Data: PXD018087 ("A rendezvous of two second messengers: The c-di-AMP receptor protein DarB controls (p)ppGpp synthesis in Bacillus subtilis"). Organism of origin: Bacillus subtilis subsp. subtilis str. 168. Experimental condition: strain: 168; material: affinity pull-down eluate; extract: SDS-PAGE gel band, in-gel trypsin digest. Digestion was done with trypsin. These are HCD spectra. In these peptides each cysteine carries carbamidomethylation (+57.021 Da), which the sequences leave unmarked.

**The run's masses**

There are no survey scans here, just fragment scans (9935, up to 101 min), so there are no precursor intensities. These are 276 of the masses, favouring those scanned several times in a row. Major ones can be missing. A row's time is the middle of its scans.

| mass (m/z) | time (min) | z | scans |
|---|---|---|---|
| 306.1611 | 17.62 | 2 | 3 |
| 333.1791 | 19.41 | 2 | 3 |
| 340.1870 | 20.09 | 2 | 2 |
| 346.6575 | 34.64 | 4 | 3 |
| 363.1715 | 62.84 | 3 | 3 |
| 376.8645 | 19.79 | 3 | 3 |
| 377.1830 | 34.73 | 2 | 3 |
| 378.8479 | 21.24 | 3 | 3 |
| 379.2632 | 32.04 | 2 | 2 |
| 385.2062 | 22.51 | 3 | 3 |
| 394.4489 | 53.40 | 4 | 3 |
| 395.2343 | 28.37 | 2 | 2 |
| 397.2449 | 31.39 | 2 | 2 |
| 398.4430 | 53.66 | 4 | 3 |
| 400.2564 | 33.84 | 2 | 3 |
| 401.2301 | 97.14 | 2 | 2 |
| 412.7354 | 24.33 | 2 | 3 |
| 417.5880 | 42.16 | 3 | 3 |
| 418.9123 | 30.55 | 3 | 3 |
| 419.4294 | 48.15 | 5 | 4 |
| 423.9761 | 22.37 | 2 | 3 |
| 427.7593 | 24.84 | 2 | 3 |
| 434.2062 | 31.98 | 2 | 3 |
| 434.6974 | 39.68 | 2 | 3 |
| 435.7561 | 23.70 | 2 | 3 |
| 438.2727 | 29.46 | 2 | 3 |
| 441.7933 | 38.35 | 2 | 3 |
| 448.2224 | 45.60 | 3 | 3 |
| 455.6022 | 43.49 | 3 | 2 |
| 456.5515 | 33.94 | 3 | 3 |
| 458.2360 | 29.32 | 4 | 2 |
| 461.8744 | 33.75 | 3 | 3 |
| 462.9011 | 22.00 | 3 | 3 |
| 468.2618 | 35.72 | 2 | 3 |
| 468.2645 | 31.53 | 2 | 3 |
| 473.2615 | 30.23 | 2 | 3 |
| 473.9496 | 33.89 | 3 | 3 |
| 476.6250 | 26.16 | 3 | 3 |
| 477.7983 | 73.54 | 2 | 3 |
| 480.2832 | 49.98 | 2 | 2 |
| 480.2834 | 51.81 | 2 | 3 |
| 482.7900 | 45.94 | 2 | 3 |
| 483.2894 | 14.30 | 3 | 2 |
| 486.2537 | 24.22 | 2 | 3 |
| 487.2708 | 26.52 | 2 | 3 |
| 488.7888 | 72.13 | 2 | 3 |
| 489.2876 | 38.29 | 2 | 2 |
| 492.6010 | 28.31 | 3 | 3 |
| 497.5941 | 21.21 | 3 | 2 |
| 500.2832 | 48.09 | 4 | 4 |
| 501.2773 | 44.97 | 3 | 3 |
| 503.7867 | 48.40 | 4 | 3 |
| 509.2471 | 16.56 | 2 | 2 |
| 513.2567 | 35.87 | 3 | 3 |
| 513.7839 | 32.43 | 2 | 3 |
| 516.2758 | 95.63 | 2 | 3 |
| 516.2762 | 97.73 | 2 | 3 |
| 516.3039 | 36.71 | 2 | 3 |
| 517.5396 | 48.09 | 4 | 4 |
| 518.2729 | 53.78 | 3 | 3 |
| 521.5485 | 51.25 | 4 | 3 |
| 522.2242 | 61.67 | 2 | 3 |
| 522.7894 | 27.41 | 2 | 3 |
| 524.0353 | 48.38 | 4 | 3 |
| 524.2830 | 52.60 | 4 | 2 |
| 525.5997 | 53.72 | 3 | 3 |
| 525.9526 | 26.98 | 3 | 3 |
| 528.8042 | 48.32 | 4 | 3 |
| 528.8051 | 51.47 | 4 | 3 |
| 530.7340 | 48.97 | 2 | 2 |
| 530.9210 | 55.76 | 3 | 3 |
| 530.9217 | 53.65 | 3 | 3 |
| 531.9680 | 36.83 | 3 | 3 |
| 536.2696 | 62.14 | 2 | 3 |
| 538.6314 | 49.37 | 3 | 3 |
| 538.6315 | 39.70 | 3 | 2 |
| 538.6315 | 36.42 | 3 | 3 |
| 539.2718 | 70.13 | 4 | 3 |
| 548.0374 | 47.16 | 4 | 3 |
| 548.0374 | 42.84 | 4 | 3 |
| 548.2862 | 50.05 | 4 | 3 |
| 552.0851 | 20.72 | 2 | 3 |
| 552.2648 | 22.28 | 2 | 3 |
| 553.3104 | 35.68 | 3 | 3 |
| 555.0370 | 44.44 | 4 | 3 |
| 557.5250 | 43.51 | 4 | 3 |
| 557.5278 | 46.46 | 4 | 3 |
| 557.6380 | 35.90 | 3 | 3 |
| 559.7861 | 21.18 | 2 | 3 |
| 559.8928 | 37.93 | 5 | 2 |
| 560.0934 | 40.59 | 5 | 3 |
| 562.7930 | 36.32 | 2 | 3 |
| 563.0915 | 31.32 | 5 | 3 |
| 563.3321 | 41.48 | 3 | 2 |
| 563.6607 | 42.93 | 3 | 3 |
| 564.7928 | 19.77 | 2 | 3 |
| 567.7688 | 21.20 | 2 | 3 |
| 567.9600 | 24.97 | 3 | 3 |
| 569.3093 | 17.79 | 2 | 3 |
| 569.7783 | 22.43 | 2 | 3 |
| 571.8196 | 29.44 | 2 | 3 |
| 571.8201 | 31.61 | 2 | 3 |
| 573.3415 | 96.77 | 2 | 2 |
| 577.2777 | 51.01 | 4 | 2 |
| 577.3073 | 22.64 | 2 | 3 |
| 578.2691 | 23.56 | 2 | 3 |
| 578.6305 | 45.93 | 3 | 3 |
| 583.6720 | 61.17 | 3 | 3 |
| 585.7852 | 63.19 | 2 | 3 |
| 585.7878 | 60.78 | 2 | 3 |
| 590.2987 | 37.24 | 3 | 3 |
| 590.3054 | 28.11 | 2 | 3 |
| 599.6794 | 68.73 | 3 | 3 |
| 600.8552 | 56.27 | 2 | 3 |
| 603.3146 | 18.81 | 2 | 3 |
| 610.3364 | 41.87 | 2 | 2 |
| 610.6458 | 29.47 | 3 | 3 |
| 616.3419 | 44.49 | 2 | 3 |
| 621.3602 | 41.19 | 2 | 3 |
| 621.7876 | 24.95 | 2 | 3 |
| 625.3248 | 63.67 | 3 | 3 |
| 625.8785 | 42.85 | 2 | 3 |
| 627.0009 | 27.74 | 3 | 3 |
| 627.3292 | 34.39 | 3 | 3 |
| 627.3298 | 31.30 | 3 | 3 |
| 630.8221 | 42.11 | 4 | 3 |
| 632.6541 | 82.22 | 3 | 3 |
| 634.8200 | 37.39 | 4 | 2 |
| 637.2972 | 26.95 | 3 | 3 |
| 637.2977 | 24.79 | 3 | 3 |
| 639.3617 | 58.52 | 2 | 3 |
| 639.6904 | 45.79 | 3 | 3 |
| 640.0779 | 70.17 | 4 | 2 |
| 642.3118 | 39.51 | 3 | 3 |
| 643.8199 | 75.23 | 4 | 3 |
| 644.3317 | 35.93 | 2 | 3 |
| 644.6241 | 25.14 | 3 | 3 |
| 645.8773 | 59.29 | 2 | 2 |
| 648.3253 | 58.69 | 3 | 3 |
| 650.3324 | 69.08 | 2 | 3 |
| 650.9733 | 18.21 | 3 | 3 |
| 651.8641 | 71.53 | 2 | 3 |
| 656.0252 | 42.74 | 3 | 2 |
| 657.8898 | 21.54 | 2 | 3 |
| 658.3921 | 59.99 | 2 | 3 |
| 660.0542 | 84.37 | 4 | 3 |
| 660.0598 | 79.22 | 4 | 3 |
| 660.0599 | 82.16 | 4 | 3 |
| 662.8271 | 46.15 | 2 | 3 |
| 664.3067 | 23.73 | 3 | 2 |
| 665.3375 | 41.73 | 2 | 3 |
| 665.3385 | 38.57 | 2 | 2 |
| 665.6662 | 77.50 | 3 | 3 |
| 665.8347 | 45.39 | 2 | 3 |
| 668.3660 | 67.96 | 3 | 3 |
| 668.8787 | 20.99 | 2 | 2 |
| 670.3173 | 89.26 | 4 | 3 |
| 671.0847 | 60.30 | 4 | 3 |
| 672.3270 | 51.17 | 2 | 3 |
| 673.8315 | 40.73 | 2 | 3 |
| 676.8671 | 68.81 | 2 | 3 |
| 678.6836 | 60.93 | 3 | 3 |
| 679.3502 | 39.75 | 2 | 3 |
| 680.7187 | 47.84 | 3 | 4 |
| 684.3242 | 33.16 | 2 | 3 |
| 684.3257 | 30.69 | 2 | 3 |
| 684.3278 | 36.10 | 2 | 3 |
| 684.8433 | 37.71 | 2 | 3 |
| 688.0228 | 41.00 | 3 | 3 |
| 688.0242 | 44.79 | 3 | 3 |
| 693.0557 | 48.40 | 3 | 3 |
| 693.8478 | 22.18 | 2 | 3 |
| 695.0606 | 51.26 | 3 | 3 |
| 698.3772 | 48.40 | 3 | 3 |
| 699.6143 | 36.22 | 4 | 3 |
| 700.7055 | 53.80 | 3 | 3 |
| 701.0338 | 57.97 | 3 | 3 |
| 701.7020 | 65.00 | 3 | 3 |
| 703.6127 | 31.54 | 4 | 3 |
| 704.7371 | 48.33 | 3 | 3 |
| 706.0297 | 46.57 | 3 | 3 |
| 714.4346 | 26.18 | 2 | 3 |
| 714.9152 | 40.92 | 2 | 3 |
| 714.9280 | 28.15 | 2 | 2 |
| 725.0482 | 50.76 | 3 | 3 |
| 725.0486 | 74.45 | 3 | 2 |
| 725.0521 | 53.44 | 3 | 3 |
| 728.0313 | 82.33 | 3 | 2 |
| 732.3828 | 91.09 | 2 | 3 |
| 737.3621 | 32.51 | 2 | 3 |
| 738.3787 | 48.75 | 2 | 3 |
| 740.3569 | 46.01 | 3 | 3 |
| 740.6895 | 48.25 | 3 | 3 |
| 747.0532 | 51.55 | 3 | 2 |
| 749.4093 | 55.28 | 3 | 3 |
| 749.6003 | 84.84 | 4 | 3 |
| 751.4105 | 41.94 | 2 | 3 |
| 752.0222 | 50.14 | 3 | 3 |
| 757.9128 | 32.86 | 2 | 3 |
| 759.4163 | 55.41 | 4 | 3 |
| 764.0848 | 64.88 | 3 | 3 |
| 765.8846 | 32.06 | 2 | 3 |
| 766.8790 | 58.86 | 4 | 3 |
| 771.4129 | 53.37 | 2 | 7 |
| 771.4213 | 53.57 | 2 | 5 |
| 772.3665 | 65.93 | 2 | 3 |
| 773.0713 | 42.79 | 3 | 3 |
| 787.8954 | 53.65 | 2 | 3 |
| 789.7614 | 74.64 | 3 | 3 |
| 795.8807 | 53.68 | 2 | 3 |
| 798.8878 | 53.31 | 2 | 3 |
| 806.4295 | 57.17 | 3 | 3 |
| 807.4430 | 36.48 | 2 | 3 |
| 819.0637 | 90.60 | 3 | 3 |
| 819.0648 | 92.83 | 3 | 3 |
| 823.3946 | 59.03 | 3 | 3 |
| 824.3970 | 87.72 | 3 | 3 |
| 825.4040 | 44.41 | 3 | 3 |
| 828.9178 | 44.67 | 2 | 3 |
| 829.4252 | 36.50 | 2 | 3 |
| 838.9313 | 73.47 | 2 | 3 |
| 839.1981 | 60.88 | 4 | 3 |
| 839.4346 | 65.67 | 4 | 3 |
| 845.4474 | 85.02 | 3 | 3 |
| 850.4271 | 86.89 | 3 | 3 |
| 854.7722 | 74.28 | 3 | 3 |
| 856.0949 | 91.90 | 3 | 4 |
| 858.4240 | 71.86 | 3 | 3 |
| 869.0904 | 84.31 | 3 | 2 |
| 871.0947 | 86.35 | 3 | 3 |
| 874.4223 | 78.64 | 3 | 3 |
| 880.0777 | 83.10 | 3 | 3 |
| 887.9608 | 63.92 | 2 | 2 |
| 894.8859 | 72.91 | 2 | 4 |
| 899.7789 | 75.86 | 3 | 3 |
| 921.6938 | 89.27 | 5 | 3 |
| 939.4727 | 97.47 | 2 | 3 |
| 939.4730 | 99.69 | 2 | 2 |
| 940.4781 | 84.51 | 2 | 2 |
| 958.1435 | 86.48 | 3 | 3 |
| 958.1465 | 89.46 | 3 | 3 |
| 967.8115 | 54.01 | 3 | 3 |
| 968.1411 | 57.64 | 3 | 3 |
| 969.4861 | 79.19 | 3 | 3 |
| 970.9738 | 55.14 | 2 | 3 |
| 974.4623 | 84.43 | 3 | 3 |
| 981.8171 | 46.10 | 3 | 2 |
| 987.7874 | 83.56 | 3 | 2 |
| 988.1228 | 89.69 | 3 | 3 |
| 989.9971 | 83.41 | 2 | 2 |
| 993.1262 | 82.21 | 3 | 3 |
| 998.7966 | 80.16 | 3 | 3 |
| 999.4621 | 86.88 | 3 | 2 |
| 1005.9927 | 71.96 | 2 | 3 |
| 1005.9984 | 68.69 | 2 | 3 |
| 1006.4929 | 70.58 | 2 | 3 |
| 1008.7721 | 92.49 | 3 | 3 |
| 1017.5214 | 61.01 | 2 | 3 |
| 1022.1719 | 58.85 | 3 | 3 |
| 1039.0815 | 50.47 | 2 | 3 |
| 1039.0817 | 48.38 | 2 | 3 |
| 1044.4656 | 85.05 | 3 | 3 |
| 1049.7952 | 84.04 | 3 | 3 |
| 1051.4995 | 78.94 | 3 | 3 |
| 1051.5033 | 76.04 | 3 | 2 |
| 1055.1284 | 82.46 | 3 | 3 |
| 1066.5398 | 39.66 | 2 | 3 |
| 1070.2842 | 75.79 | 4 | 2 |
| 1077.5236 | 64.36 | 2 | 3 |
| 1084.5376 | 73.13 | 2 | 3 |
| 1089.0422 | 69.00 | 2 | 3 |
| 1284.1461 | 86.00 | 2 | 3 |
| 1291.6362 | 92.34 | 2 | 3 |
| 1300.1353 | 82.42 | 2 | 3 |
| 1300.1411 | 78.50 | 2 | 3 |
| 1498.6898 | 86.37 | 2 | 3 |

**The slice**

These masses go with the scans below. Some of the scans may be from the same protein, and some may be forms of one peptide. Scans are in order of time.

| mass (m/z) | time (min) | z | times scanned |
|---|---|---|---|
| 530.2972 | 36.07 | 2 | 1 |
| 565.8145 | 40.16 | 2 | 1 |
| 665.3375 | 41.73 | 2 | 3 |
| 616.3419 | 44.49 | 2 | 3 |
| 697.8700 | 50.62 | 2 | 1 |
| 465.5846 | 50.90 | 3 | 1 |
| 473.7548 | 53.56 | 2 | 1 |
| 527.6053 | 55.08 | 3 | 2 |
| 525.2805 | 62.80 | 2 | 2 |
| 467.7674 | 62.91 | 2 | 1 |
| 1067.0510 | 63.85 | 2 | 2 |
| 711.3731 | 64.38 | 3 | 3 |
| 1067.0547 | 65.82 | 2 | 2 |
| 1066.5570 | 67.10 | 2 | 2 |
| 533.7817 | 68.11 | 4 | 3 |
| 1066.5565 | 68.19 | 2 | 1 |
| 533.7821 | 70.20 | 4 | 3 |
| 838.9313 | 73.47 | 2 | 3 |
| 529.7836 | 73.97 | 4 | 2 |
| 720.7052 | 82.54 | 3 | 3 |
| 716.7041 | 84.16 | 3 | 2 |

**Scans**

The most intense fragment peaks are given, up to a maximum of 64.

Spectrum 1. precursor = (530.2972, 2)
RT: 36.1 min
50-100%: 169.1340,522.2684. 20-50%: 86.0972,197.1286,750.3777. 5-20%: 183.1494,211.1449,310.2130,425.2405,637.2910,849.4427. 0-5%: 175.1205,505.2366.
Annotation:
* 86.0972 = Imm-L/I
* 169.1340 = PV-CO internal
* 175.1205 = y(1)
* 183.1494 = a(2)
* 197.1286 = PV internal
* 211.1449 = b(2)
* 310.2130 = b(3)
* 425.2405 = PVLD internal
* 505.2366 = y(4)-NH3
* 522.2684 = y(4)
* 637.2910 = y(5)
* 750.3777 = y(6)
* 849.4427 = y(7)
Peptide: IPVLDPSYR (confidence 99%)

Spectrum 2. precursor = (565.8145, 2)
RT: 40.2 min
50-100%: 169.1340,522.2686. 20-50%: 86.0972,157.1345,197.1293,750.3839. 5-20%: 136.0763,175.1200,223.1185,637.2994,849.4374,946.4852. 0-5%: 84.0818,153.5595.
Compared with scan 1, the neutral mass is about 71.03 Da heavier. Shared peaks include that scan's y(1), y(4), y(5), y(6) and y(7).
Annotation:
* 86.0972 = Imm-L/I
* 136.0763 = Imm-Y
* 157.1345 = a(2)
* 169.1340 = PV-CO internal
* 175.1200 = y(1)
* 197.1293 = PV internal
* 522.2686 = y(4)
* 637.2994 = y(5)
* 750.3839 = y(6)
* 849.4374 = y(7)
* 946.4852 = y(8)
Peptide: AIPVLDPSYR (confidence 99%)

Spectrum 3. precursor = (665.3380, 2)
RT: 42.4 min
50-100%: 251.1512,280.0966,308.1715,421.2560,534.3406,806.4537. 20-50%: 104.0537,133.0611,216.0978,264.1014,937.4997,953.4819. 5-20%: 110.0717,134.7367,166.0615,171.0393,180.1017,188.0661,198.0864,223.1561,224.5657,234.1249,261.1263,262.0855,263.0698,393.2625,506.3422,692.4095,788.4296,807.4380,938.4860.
Annotation:
* 104.0537 = Imm-M
* 110.0717 = Imm-H
* 133.0611 = y(1)
* 216.0978 = y(2)-CH4SO
* 223.1561 = a(2)
* 251.1512 = b(2)
* 261.1263 = IM[Oxidation] internal
* 262.0855 = y(2)-H2O
* 263.0698 = y(2)-NH3
* 280.0966 = y(2)
* 308.1715 = b(3)
* 393.2625 = a(4)
* 421.2560 = b(4)
* 506.3422 = a(5)
* 534.3406 = b(5)
* 692.4095 = b(7)
* 806.4537 = b(8)
* 937.4997 = b(9)
Peptide: LHGLIGTNMIM[Oxidation]N (confidence 95%); else LHGLIGTNM[Oxidation]IMN (confidence 5%)
Too few site-determining ions to place the modification firmly.

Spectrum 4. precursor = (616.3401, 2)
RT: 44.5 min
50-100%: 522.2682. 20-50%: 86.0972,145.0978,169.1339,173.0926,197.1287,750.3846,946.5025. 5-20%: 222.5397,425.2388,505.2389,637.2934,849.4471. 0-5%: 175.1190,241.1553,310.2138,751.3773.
Compared with scan 2, this peptide measures about 101.05 Da heavier. Shared peaks include scan 2's y(1), y(4), y(5), y(6), y(7) and y(8).
Annotation:
* 86.0972 = Imm-L/I
* 145.0978 = a(2)
* 169.1339 = PV-CO internal
* 173.0926 = b(2)
* 175.1190 = y(1)
* 197.1287 = PV internal
* 310.2138 = IPV internal
* 425.2388 = PVLD internal
* 505.2389 = y(4)-NH3
* 522.2682 = y(4)
* 637.2934 = y(5)
* 750.3846 = y(6)
* 849.4471 = y(7)
* 946.5025 = y(8)
Peptide: TAIPVLDPSYR (confidence 99%)

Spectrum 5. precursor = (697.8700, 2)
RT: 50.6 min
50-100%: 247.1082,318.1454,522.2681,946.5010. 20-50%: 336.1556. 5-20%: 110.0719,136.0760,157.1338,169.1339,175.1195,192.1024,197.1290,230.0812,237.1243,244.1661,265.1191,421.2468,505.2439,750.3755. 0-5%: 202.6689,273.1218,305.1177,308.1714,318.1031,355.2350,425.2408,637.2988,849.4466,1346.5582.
Compared with scan 4, this peptide measures about 163.06 Da heavier. Shared peaks include scan 4's y(1), y(4), y(5), y(6), y(7) and y(8). Shifted by that mass: that scan's b(2) to 336.1556 (b(3) here).
Annotation:
* 136.0760 = Imm-Y
* 169.1339 = PV-CO internal
* 175.1195 = y(1)
* 197.1290 = PV internal
* 237.1243 = a(2)
* 247.1082 = b(2)-H2O
* 265.1191 = b(2)
* 318.1454 = b(3)-H2O
* 336.1556 = b(3)
* 425.2408 = PVLD internal
* 505.2439 = y(4)-NH3
* 522.2681 = y(4)
* 637.2988 = y(5)
* 750.3755 = y(6)
* 849.4466 = y(7)
* 946.5010 = y(8)
Peptide: YTAIPVLDPSYR (confidence 99%)

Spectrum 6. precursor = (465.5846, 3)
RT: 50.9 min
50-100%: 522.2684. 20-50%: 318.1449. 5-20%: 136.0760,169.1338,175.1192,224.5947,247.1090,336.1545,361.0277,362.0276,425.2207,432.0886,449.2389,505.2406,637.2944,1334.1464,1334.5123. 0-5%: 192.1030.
Same neutral mass as scan 5, in a different charge state and at about the same time. Recurring here: scan 5's b(3), y(1), y(4) and y(5).
Annotation:
* 136.0760 = Imm-Y
* 175.1192 = y(1)
* 247.1090 = b(2)-H2O
* 318.1449 = b(3)-H2O
* 336.1545 = b(3)
* 425.2207 = y(3)
* 449.2389 = b(4)
* 505.2406 = y(4)-NH3
* 522.2684 = y(4)
* 637.2944 = y(5)
Peptide: YTAIPVLDPSYR (confidence 99%)

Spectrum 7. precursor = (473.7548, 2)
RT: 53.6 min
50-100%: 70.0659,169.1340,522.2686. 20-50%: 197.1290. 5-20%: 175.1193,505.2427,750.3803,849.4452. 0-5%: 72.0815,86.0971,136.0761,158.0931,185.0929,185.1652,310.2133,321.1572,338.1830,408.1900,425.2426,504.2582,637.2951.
Against scan 1, this peptide measures about 113.08 Da lighter. Shared peaks include that scan's y(1), y(4), y(5), y(6) and y(7). Moved by the same mass: scan 1's b(3) to 197.1290 (b(2) here).
Annotation:
* 70.0659 = Imm-P
* 72.0815 = Imm-V
* 86.0971 = Imm-L/I
* 136.0761 = Imm-Y
* 158.0931 = y(1)-NH3
* 169.1340 = a(2)
* 175.1193 = y(1)
* 185.0929 = PS internal
* 197.1290 = b(2)
* 310.2133 = b(3)
* 321.1572 = y(2)-NH3
* 338.1830 = y(2)
* 408.1900 = y(3)-NH3
* 425.2426 = b(4)
* 504.2582 = y(4)-H2O
* 505.2427 = y(4)-NH3
* 522.2686 = y(4)
* 637.2951 = y(5)
* 750.3803 = y(6)
* 849.4452 = y(7)
Peptide: PVLDPSYR (confidence 99%)

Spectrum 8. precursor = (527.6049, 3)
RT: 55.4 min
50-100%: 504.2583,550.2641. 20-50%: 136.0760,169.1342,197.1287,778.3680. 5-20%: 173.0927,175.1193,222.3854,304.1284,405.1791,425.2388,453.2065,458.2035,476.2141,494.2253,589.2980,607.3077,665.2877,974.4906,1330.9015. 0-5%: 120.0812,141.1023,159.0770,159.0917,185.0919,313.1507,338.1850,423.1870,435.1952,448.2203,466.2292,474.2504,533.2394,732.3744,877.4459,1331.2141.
Annotation:
* 136.0760 = Imm-Y
* 159.0770 = b(2)
* 169.1342 = PV-CO internal
* 173.0927 = TA internal
* 175.1193 = y(1)
* 197.1287 = PV internal
* 304.1284 = b(3)-H2O
* 338.1850 = y(2)
* 405.1791 = b(4)-H2O
* 423.1870 = b(4)
* 425.2388 = PVLD internal
* 435.1952 = y(3)-H2O
* 453.2065 = y(3)
* 466.2292 = a(5)
* 476.2141 = b(5)-H2O
* 494.2253 = b(5)
* 533.2394 = y(4)-NH3
* 550.2641 = y(4)
* 589.2980 = b(6)-H2O
* 607.3077 = b(6)
* 665.2877 = y(5)
* 778.3680 = y(6)
* 877.4459 = y(7)
* 974.4906 = y(8)
Peptide: TGYTAIPVLDPS[Formyl]YR (confidence 90%)

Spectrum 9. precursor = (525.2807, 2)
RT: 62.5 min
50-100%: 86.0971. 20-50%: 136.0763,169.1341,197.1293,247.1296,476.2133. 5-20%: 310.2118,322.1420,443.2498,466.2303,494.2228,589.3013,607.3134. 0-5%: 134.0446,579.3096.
Relative to scan 8, the neutral mass is about 531.25 Da lighter. Recurring here: that scan's b(5) and b(6). Moved by the same mass: that scan's y(5) to 134.0446 (y(1) here), y(6) to 247.1296 (y(2) here), y(8) to 443.2498 (y(4) here).
Annotation:
* 86.0971 = Imm-L/I
* 134.0446 = y(1)
* 136.0763 = Imm-Y
* 169.1341 = PV-CO internal
* 197.1293 = PV internal
* 247.1296 = y(2)
* 310.2118 = IPV internal
* 322.1420 = b(3)
* 443.2498 = y(4)
* 466.2303 = a(5)
* 476.2133 = b(5)-H2O
* 494.2228 = b(5)
* 589.3013 = b(6)-H2O
* 607.3134 = b(6)
Peptide: TGYTAIPVLD (confidence 99%)

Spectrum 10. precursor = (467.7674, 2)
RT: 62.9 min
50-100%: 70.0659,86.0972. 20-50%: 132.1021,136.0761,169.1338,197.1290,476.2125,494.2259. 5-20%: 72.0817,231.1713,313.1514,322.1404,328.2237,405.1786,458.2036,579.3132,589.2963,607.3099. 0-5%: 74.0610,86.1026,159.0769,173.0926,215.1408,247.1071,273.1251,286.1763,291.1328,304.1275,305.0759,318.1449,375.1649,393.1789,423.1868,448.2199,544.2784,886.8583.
Relative to scan 9, this peptide measures about 115.03 Da lighter. Recurring here: scan 9's b(3), b(5) and b(6). Moved by the same mass: that scan's y(2) to 132.1021 (y(1) here), y(4) to 328.2237 (y(3) here).
Annotation:
* 70.0659 = Imm-P
* 72.0817 = Imm-V
* 74.0610 = a(1)
* 86.0972 = Imm-L/I
* 132.1021 = y(1)
* 136.0761 = Imm-Y
* 159.0769 = b(2)
* 169.1338 = PV-CO internal
* 173.0926 = TA internal
* 197.1290 = PV internal
* 231.1713 = y(2)
* 286.1763 = TAI internal
* 304.1275 = b(3)-H2O
* 322.1404 = b(3)
* 328.2237 = y(3)
* 393.1789 = GYTA internal
* 405.1786 = b(4)-H2O
* 423.1868 = b(4)
* 476.2125 = b(5)-H2O
* 494.2259 = b(5)
* 579.3132 = a(6)
* 589.2963 = b(6)-H2O
* 607.3099 = b(6)
Peptide: TGYTAIPVL (confidence 99%)

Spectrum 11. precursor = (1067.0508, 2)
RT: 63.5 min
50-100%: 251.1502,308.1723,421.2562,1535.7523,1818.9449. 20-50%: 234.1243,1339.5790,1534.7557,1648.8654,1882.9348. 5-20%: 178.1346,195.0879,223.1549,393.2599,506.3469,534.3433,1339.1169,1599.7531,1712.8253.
Annotation:
* 195.0879 = HG internal
* 223.1549 = a(2)
* 251.1502 = b(2)
* 308.1723 = b(3)
* 393.2599 = a(4)
* 421.2562 = b(4)
* 506.3469 = a(5)
* 534.3433 = b(5)
* 1535.7523 = y(14)-CH4SO
* 1599.7531 = y(14)
* 1712.8253 = y(15)
* 1818.9449 = y(17)-CH4SO
* 1882.9348 = y(17)
Peptide: LHGLIGTN[Deamidated]M[Oxidation]IMNSIFGLER (confidence 20%); else LHGLIGTN[Deamidated]MIM[Oxidation]NSIFGLER (confidence 15%); else LHGLIGTNM[Oxidation]IMN[Deamidated]SIFGLER (confidence 15%); else another sequence or form (confidence 50%)
Too few site-determining ions to place the modification firmly.

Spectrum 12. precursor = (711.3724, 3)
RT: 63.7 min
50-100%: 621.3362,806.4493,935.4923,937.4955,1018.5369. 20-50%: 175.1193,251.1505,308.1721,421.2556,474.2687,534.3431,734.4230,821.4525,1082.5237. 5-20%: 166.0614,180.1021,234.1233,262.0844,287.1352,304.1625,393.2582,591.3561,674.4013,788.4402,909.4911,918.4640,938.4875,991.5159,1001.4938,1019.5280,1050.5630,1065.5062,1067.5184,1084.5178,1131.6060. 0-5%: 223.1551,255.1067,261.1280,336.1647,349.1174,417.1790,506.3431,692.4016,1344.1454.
Against scan 3, this peptide measures about 802.43 Da heavier. Recurring here: that scan's b(2), b(3), b(4), b(5), b(7), b(8) and b(9). Moved by the same mass: that scan's y(1) to 935.4923 (y(8) here), y(2) to 1082.5237 (y(9) here).
Annotation:
* 175.1193 = y(1)
* 223.1551 = a(2)
* 251.1505 = b(2)
* 261.1280 = IM[Oxidation] internal
* 262.0844 = M[Oxidation]N internal
* 287.1352 = y(2)-NH3
* 304.1625 = y(2)
* 308.1721 = b(3)
* 349.1174 = M[Oxidation]NS internal
* 393.2582 = a(4)
* 421.2556 = b(4)
* 474.2687 = y(4)
* 506.3431 = a(5)
* 534.3431 = b(5)
* 591.3561 = b(6)
* 621.3362 = y(5)
* 674.4013 = b(7)-H2O
* 692.4016 = b(7)
* 734.4230 = y(6)
* 788.4402 = b(8)-H2O
* 806.4493 = b(8)
* 821.4525 = y(7)
* 918.4640 = y(8)-NH3
* 935.4923 = y(8)
* 937.4955 = b(9)
* 1001.4938 = y(18)-NH3++
* 1018.5369 = y(9)-CH4SO
* 1050.5630 = b(10)
* 1065.5062 = y(9)-NH3
* 1082.5237 = y(9)
Peptide: LHGLIGTNMIM[Oxidation]NSIFGLER (confidence 99%)

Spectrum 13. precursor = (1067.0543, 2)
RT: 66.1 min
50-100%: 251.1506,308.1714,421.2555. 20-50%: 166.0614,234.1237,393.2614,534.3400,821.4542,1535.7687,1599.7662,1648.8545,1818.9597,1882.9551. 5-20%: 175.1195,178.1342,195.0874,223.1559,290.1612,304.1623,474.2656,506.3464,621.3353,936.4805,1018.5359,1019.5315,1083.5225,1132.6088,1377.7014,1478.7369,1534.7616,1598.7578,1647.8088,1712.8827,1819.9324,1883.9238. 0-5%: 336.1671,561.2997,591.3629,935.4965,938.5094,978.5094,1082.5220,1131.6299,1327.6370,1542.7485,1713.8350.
Against scan 12, the neutral mass is about 1.00 Da heavier. Shared peaks include that scan's b(4), b(5), b(6), y(1), y(2), y(4), y(5) and y(7). Moved by the same mass: that scan's y(8) to 936.4805, y(9) to 1083.5225.
Annotation:
* 175.1195 = y(1)
* 195.0874 = HG internal
* 223.1559 = a(2)
* 251.1506 = b(2)
* 290.1612 = b(3)-H2O
* 304.1623 = y(2)
* 308.1714 = b(3)
* 393.2614 = a(4)
* 421.2555 = b(4)
* 474.2656 = y(4)
* 506.3464 = a(5)
* 534.3400 = b(5)
* 591.3629 = b(6)
* 621.3353 = y(5)
* 821.4542 = y(7)
* 936.4805 = y(8)
* 1083.5225 = y(9)
* 1132.6088 = y(10)-CH4SO
* 1327.6370 = y(11)
* 1478.7369 = y(13)-CH4SO
* 1542.7485 = y(13)
* 1599.7662 = y(14)
* 1882.9551 = y(17)
Peptide: LHGLIGTNMIM[Oxidation]N[Deamidated]SIFGLER (confidence 90%); else LHGLIGTNM[Oxidation]IMN[Deamidated]SIFGLER (confidence 5%)
Too few site-determining ions to place the modification firmly.

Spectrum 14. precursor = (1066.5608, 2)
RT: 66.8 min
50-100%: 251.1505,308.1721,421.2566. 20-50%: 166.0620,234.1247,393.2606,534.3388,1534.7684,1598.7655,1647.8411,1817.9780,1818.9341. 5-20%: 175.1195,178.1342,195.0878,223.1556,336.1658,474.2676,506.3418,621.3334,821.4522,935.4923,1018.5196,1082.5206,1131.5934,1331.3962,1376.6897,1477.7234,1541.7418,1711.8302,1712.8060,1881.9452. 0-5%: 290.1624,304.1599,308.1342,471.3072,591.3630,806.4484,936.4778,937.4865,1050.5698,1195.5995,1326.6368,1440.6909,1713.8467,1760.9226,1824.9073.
Same neutral mass as scan 12, at another charge, but 3 min later. The peaks in common include that scan's b(10), y(1), y(2), y(4), y(5), y(7), y(8) and y(9).
Annotation:
* 175.1195 = y(1)
* 195.0878 = HG internal
* 223.1556 = a(2)
* 251.1505 = b(2)
* 290.1624 = b(3)-H2O
* 304.1599 = y(2)
* 308.1721 = b(3)
* 393.2606 = a(4)
* 421.2566 = b(4)
* 474.2676 = y(4)
* 506.3418 = a(5)
* 534.3388 = b(5)
* 591.3630 = b(6)
* 621.3334 = y(5)
* 806.4484 = b(8)
* 821.4522 = y(7)
* 935.4923 = y(8)
* 937.4865 = b(9)
* 1050.5698 = b(10)
* 1082.5206 = y(9)
* 1195.5995 = y(10)
* 1326.6368 = y(11)
* 1376.6897 = y(12)-CH4SO
* 1440.6909 = y(12)
* 1534.7684 = y(14)-CH4SO
* 1541.7418 = y(13)
* 1598.7655 = y(14)
* 1647.8411 = y(15)-CH4SO
* 1711.8302 = y(15)
* 1760.9226 = y(16)-CH4SO
* 1824.9073 = y(16)
* 1881.9452 = y(17)
Peptide: LHGLIGTNMIM[Oxidation]NSIFGLER (confidence 99%)

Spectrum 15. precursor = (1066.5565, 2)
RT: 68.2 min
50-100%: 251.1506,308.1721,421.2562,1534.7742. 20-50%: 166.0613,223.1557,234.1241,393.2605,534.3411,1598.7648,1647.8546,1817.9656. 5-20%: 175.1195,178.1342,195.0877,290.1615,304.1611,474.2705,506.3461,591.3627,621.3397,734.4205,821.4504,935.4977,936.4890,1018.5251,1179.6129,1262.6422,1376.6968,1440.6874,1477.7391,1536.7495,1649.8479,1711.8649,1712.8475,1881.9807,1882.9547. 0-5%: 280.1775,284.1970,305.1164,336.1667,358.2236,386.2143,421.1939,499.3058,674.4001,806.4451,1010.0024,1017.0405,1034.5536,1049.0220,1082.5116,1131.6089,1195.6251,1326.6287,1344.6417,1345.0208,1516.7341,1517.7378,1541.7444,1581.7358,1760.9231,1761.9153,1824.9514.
The same neutral mass as scan 12, in a different charge state, but 4 min later. A modification may sit on another residue here, which would move the fragments between the two sites. The peaks in common include that scan's b(8), y(1), y(2), y(4), y(5), y(6), y(7) and y(8).
Annotation:
* 175.1195 = y(1)
* 195.0877 = HG internal
* 223.1557 = a(2)
* 251.1506 = b(2)
* 280.1775 = a(3)
* 284.1970 = GLI internal
* 290.1615 = b(3)-H2O
* 304.1611 = y(2)
* 308.1721 = b(3)
* 393.2605 = a(4)
* 421.2562 = b(4)
* 474.2705 = y(4)
* 506.3461 = a(5)
* 534.3411 = b(5)
* 591.3627 = b(6)
* 621.3397 = y(5)
* 674.4001 = b(7)-H2O
* 734.4205 = y(6)
* 806.4451 = b(8)
* 821.4504 = y(7)
* 935.4977 = y(8)
* 1010.0024 = y(18)++
* 1034.5536 = precursor-CH4SO++
* 1179.6129 = y(10)
* 1376.6968 = y(12)-CH4SO
* 1440.6874 = y(12)
* 1477.7391 = y(13)-CH4SO
* 1534.7742 = y(14)-CH4SO
* 1541.7444 = y(13)
* 1581.7358 = y(14)-NH3
* 1598.7648 = y(14)
* 1647.8546 = y(15)-CH4SO
* 1711.8649 = y(15)
* 1817.9656 = y(17)-CH4SO
* 1824.9514 = y(16)
* 1881.9807 = y(17)
Peptide: LHGLIGTNM[Oxidation]IMNSIFGLER (confidence 80%); else LHGLIGTNMIM[Oxidation]NSIFGLER (confidence 20%)
Too few site-determining ions to place the modification firmly.

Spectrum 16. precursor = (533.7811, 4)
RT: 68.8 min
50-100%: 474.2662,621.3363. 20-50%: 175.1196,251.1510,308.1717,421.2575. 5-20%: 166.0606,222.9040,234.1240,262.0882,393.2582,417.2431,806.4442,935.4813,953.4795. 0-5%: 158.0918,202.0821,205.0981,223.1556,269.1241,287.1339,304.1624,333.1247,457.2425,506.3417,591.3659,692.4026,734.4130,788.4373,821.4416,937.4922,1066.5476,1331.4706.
The same neutral mass as scan 12, at another charge, but 5 min later. The peaks in common include scan 12's b(9), y(1), y(2), y(4), y(5), y(6), y(7) and y(8).
Annotation:
* 158.0918 = y(1)-NH3
* 175.1196 = y(1)
* 202.0821 = NS internal
* 205.0981 = FG internal
* 223.1556 = a(2)
* 251.1510 = b(2)
* 287.1339 = y(2)-NH3
* 304.1624 = y(2)
* 308.1717 = b(3)
* 393.2582 = a(4)
* 417.2431 = y(3)
* 421.2575 = b(4)
* 457.2425 = y(4)-NH3
* 474.2662 = y(4)
* 591.3659 = b(6)
* 621.3363 = y(5)
* 692.4026 = b(7)
* 734.4130 = y(6)
* 788.4373 = b(8)-H2O
* 806.4442 = b(8)
* 821.4416 = y(7)
* 935.4813 = y(8)
* 937.4922 = b(9)
* 1066.5476 = precursor++
Peptide: LHGLIGTNMIM[Oxidation]NSIFGLER (confidence 55%); else LHGLIGTNM[Oxidation]IMNSIFGLER (confidence 45%)
Too few site-determining ions to place the modification firmly.

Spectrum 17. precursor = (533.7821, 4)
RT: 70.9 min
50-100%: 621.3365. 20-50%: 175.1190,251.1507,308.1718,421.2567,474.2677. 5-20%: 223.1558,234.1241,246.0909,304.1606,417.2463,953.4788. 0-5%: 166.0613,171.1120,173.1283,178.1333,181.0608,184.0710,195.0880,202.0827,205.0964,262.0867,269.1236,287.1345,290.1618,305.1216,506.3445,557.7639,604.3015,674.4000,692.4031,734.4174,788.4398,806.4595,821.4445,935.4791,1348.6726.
Same neutral mass as scan 12, at another charge, but 7 min later. A modification may sit on another residue here, which would move the fragments between the two sites. Recurring here: that scan's b(8), y(1), y(2), y(4), y(5), y(6), y(7) and y(8).
Annotation:
* 171.1120 = GL internal
* 175.1190 = y(1)
* 184.0710 = NS-H2O internal
* 195.0880 = HG internal
* 202.0827 = NS internal
* 205.0964 = FG internal
* 223.1558 = a(2)
* 246.0909 = MN internal
* 251.1507 = b(2)
* 262.0867 = NM[Oxidation] internal
* 287.1345 = y(2)-NH3
* 290.1618 = b(3)-H2O
* 304.1606 = y(2)
* 308.1718 = b(3)
* 417.2463 = y(3)
* 421.2567 = b(4)
* 474.2677 = y(4)
* 604.3015 = y(5)-NH3
* 621.3365 = y(5)
* 674.4000 = b(7)-H2O
* 692.4031 = b(7)
* 734.4174 = y(6)
* 788.4398 = b(8)-H2O
* 806.4595 = b(8)
* 821.4445 = y(7)
* 935.4791 = y(8)
* 953.4788 = b(9)
Peptide: LHGLIGTNM[Oxidation]IMNSIFGLER (confidence 75%); else LHGLIGTNMIM[Oxidation]NSIFGLER (confidence 25%)
Too few site-determining ions to place the modification firmly.

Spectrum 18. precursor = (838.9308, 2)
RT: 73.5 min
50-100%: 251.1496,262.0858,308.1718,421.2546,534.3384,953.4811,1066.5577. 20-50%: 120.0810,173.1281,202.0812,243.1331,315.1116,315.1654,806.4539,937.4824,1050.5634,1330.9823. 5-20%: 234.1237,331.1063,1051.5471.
Against scan 3, this peptide measures about 347.19 Da heavier. Shared peaks include that scan's b(2), b(3), b(4), b(5), b(8) and b(9).
Annotation:
* 120.0810 = Imm-F
* 202.0812 = NS internal
* 251.1496 = b(2)
* 262.0858 = M[Oxidation]N internal
* 308.1718 = b(3)
* 315.1654 = NSI internal
* 421.2546 = b(4)
* 534.3384 = b(5)
* 806.4539 = b(8)
* 937.4824 = b(9)
* 1050.5634 = b(10)
Peptide: LHGLIGTNMIM[Oxidation]NSIF (confidence 70%); else LHGLIGTNM[Oxidation]IMNSIF (confidence 30%)
Too few site-determining ions to place the modification firmly.

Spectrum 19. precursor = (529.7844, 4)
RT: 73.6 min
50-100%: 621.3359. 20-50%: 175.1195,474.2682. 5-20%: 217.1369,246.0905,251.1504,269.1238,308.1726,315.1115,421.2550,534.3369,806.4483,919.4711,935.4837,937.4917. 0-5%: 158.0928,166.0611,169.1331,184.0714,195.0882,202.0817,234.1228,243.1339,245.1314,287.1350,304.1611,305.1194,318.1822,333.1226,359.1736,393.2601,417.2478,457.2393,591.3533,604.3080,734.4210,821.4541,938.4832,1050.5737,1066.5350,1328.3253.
Against scan 12, the neutral mass is about 15.99 Da lighter. The peaks in common include that scan's b(10), y(1), y(2), y(4), y(5), y(6), y(7) and y(8). Shifted by that mass: scan 12's y(9) to 1066.5350.
Annotation:
* 158.0928 = y(1)-NH3
* 175.1195 = y(1)
* 184.0714 = NS-H2O internal
* 195.0882 = HG internal
* 202.0817 = NS internal
* 217.1369 = MI-CO internal
* 243.1339 = LE internal
* 245.1314 = MI internal
* 246.0905 = NM internal
* 251.1504 = b(2)
* 287.1350 = y(2)-NH3
* 304.1611 = y(2)
* 308.1726 = b(3)
* 315.1115 = MNS-H2O internal
* 318.1822 = IFG internal
* 333.1226 = MNS internal
* 359.1736 = NMI internal
* 393.2601 = a(4)
* 417.2478 = y(3)
* 421.2550 = b(4)
* 457.2393 = y(4)-NH3
* 474.2682 = y(4)
* 534.3369 = b(5)
* 591.3533 = b(6)
* 604.3080 = y(5)-NH3
* 621.3359 = y(5)
* 734.4210 = y(6)
* 806.4483 = b(8)
* 821.4541 = y(7)
* 919.4711 = b(9)-H2O
* 935.4837 = y(8)
* 937.4917 = b(9)
* 1050.5737 = b(10)
* 1066.5350 = y(9)
Peptide: LHGLIGTNMIMNSIFGLER (confidence 99%)

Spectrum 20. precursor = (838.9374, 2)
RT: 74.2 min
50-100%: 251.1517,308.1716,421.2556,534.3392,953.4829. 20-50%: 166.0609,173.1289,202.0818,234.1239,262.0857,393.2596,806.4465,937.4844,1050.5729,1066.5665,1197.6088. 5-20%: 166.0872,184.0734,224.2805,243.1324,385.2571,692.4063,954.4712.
Against scan 3, this peptide measures about 347.20 Da heavier. Recurring here: that scan's b(2), b(3), b(4), b(5), b(7), b(8) and b(9).
Annotation:
* 166.0872 = y(1)
* 202.0818 = NS internal
* 251.1517 = b(2)
* 262.0857 = M[Oxidation]N internal
* 308.1716 = b(3)
* 393.2596 = a(4)
* 421.2556 = b(4)
* 534.3392 = b(5)
* 692.4063 = b(7)
* 806.4465 = b(8)
* 937.4844 = b(9)
* 1050.5729 = b(10)
* 1197.6088 = b(11)
Peptide: LHGLIGTNMIM[Oxidation]NSIF (confidence 60%); else LHGLIGTNM[Oxidation]IMNSIF (confidence 30%)
Too few site-determining ions to place the modification firmly.

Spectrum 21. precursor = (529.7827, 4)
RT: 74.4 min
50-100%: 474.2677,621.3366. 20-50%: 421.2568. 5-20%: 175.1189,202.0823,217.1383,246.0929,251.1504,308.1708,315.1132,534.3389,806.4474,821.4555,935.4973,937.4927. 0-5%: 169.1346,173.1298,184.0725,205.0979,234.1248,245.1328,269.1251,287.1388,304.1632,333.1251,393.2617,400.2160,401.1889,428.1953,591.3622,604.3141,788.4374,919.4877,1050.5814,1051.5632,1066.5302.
Same precursor as scan 19. Recurring here: that scan's b(10), y(1), y(2), y(4), y(5), y(7), y(8) and y(9).
Annotation:
* 175.1189 = y(1)
* 184.0725 = NS-H2O internal
* 202.0823 = NS internal
* 205.0979 = FG internal
* 217.1383 = MI-CO internal
* 245.1328 = MI internal
* 246.0929 = NM internal
* 251.1504 = b(2)
* 287.1388 = y(2)-NH3
* 304.1632 = y(2)
* 308.1708 = b(3)
* 315.1132 = MNS-H2O internal
* 333.1251 = MNS internal
* 393.2617 = a(4)
* 400.2160 = y(3)-NH3
* 421.2568 = b(4)
* 474.2677 = y(4)
* 534.3389 = b(5)
* 591.3622 = b(6)
* 604.3141 = y(5)-NH3
* 621.3366 = y(5)
* 788.4374 = b(8)-H2O
* 806.4474 = b(8)
* 821.4555 = y(7)
* 919.4877 = b(9)-H2O
* 935.4973 = y(8)
* 937.4927 = b(9)
* 1050.5814 = b(10)
* 1066.5302 = y(9)
Peptide: LHGLIGTNMIMNSIFGLER (confidence 99%)

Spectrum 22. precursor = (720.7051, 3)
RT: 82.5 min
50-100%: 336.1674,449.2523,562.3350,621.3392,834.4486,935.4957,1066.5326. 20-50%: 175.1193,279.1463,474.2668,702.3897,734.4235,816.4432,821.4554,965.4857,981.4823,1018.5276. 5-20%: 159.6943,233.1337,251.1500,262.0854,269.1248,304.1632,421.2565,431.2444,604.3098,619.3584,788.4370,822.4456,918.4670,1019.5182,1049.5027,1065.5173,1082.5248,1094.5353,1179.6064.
Against scan 14, this peptide measures about 27.99 Da heavier. Shared peaks include that scan's y(1), y(2), y(4), y(5), y(7) and y(8). Moved by the same mass: scan 14's b(3) to 336.1674, b(4) to 449.2523, b(5) to 562.3350, b(6) to 619.3584, b(8) to 834.4486.
Annotation:
* 175.1193 = y(1)
* 251.1500 = a(2)
* 262.0854 = NM[Oxidation] internal
* 279.1463 = b(2)
* 304.1632 = y(2)
* 336.1674 = b(3)
* 421.2565 = a(4)
* 431.2444 = b(4)-H2O
* 449.2523 = b(4)
* 474.2668 = y(4)
* 562.3350 = b(5)
* 604.3098 = y(5)-NH3
* 619.3584 = b(6)
* 621.3392 = y(5)
* 702.3897 = b(7)-H2O
* 734.4235 = y(6)
* 816.4432 = b(8)-H2O
* 821.4554 = y(7)
* 834.4486 = b(8)
* 918.4670 = y(8)-NH3
* 935.4957 = y(8)
* 981.4823 = b(9)
* 1049.5027 = y(9)-NH3
* 1066.5326 = y(9)
* 1179.6064 = y(10)
Peptide: [Formyl]-LHGLIGTNM[Oxidation]IMNSIFGLER (confidence 75%); else [Formyl]-LHGLIGTNMIM[Oxidation]NSIFGLER (confidence 10%)
Too few site-determining ions to place the modification firmly.

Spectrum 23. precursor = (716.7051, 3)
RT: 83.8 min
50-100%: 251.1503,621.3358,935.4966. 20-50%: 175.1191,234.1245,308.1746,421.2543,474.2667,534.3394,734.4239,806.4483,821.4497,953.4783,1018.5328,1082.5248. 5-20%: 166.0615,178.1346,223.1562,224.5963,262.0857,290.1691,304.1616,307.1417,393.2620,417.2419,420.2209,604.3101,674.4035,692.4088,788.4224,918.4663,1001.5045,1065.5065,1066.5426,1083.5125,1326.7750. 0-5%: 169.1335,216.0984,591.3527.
Compared with scan 14, the neutral mass is about 15.99 Da heavier. Shared peaks include scan 14's b(8), y(1), y(2), y(4), y(5), y(7), y(8) and y(9). Shifted by that mass: that scan's b(9) to 953.4783.
Annotation:
* 175.1191 = y(1)
* 216.0984 = TN internal
* 223.1562 = a(2)
* 251.1503 = b(2)
* 262.0857 = NM[Oxidation] internal
* 304.1616 = y(2)
* 308.1746 = b(3)
* 393.2620 = a(4)
* 417.2419 = y(3)
* 421.2543 = b(4)
* 474.2667 = y(4)
* 534.3394 = b(5)
* 591.3527 = b(6)
* 604.3101 = y(5)-NH3
* 621.3358 = y(5)
* 674.4035 = b(7)-H2O
* 692.4088 = b(7)
* 734.4239 = y(6)
* 806.4483 = b(8)
* 821.4497 = y(7)
* 918.4663 = y(8)-NH3
* 935.4966 = y(8)
* 953.4783 = b(9)
* 1018.5328 = y(9)-CH4SO
* 1065.5065 = y(9)-NH3
* 1082.5248 = y(9)
Peptide: LHGLIGTNM[Oxidation]IM[Oxidation]NSIFGLER (confidence 99%)

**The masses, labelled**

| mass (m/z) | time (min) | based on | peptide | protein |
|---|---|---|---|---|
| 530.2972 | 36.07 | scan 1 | IPVLDPSYR | darB |
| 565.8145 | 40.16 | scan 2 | AIPVLDPSYR | darB |
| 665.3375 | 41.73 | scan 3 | LHGLIGTNMIM[Oxidation]N (site uncertain) | darB |
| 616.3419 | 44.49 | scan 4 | TAIPVLDPSYR | darB |
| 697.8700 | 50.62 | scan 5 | YTAIPVLDPSYR | darB |
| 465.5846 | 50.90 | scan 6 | YTAIPVLDPSYR | darB |
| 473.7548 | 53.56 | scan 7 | PVLDPSYR | darB |
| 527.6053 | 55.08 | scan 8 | TGYTAIPVLDPS[Formyl]YR | darB |
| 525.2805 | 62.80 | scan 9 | TGYTAIPVLD | darB |
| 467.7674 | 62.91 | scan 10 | TGYTAIPVL | darB |
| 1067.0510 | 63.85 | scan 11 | LHGLIGTN[Deamidated]M[Oxidation]IMNSIFGLER (only a guess) | darB, if the peptide is right |
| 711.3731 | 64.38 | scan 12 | LHGLIGTNMIM[Oxidation]NSIFGLER | darB |
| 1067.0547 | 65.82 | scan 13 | LHGLIGTNMIM[Oxidation]N[Deamidated]SIFGLER (site uncertain) | darB |
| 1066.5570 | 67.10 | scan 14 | LHGLIGTNMIM[Oxidation]NSIFGLER | darB |
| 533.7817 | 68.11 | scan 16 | LHGLIGTNMIM[Oxidation]NSIFGLER (site uncertain) | darB |
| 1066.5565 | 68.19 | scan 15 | LHGLIGTNM[Oxidation]IMNSIFGLER (site uncertain) | darB |
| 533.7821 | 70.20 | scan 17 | LHGLIGTNM[Oxidation]IMNSIFGLER (site uncertain) | darB |
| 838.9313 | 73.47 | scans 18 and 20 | LHGLIGTNMIM[Oxidation]NSIF (site uncertain) | darB |
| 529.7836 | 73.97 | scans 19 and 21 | LHGLIGTNMIMNSIFGLER | darB |
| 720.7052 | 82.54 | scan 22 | [Formyl]-LHGLIGTNM[Oxidation]IMNSIFGLER (site uncertain) | darB |
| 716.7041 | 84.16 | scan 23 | LHGLIGTNM[Oxidation]IM[Oxidation]NSIFGLER | darB |

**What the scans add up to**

- Scans 1, 2, 3, 4, 5, 6, 7, 8, 9, 10, 12, 13, 14, 15, 16, 17, 18, 19, 20, 21, 22 and 23: 11 peptides of Cyclic di-AMP receptor B (darB, O31698). These scans cover residues 43-75 of its 147 residues. Scan 11 may belong here too.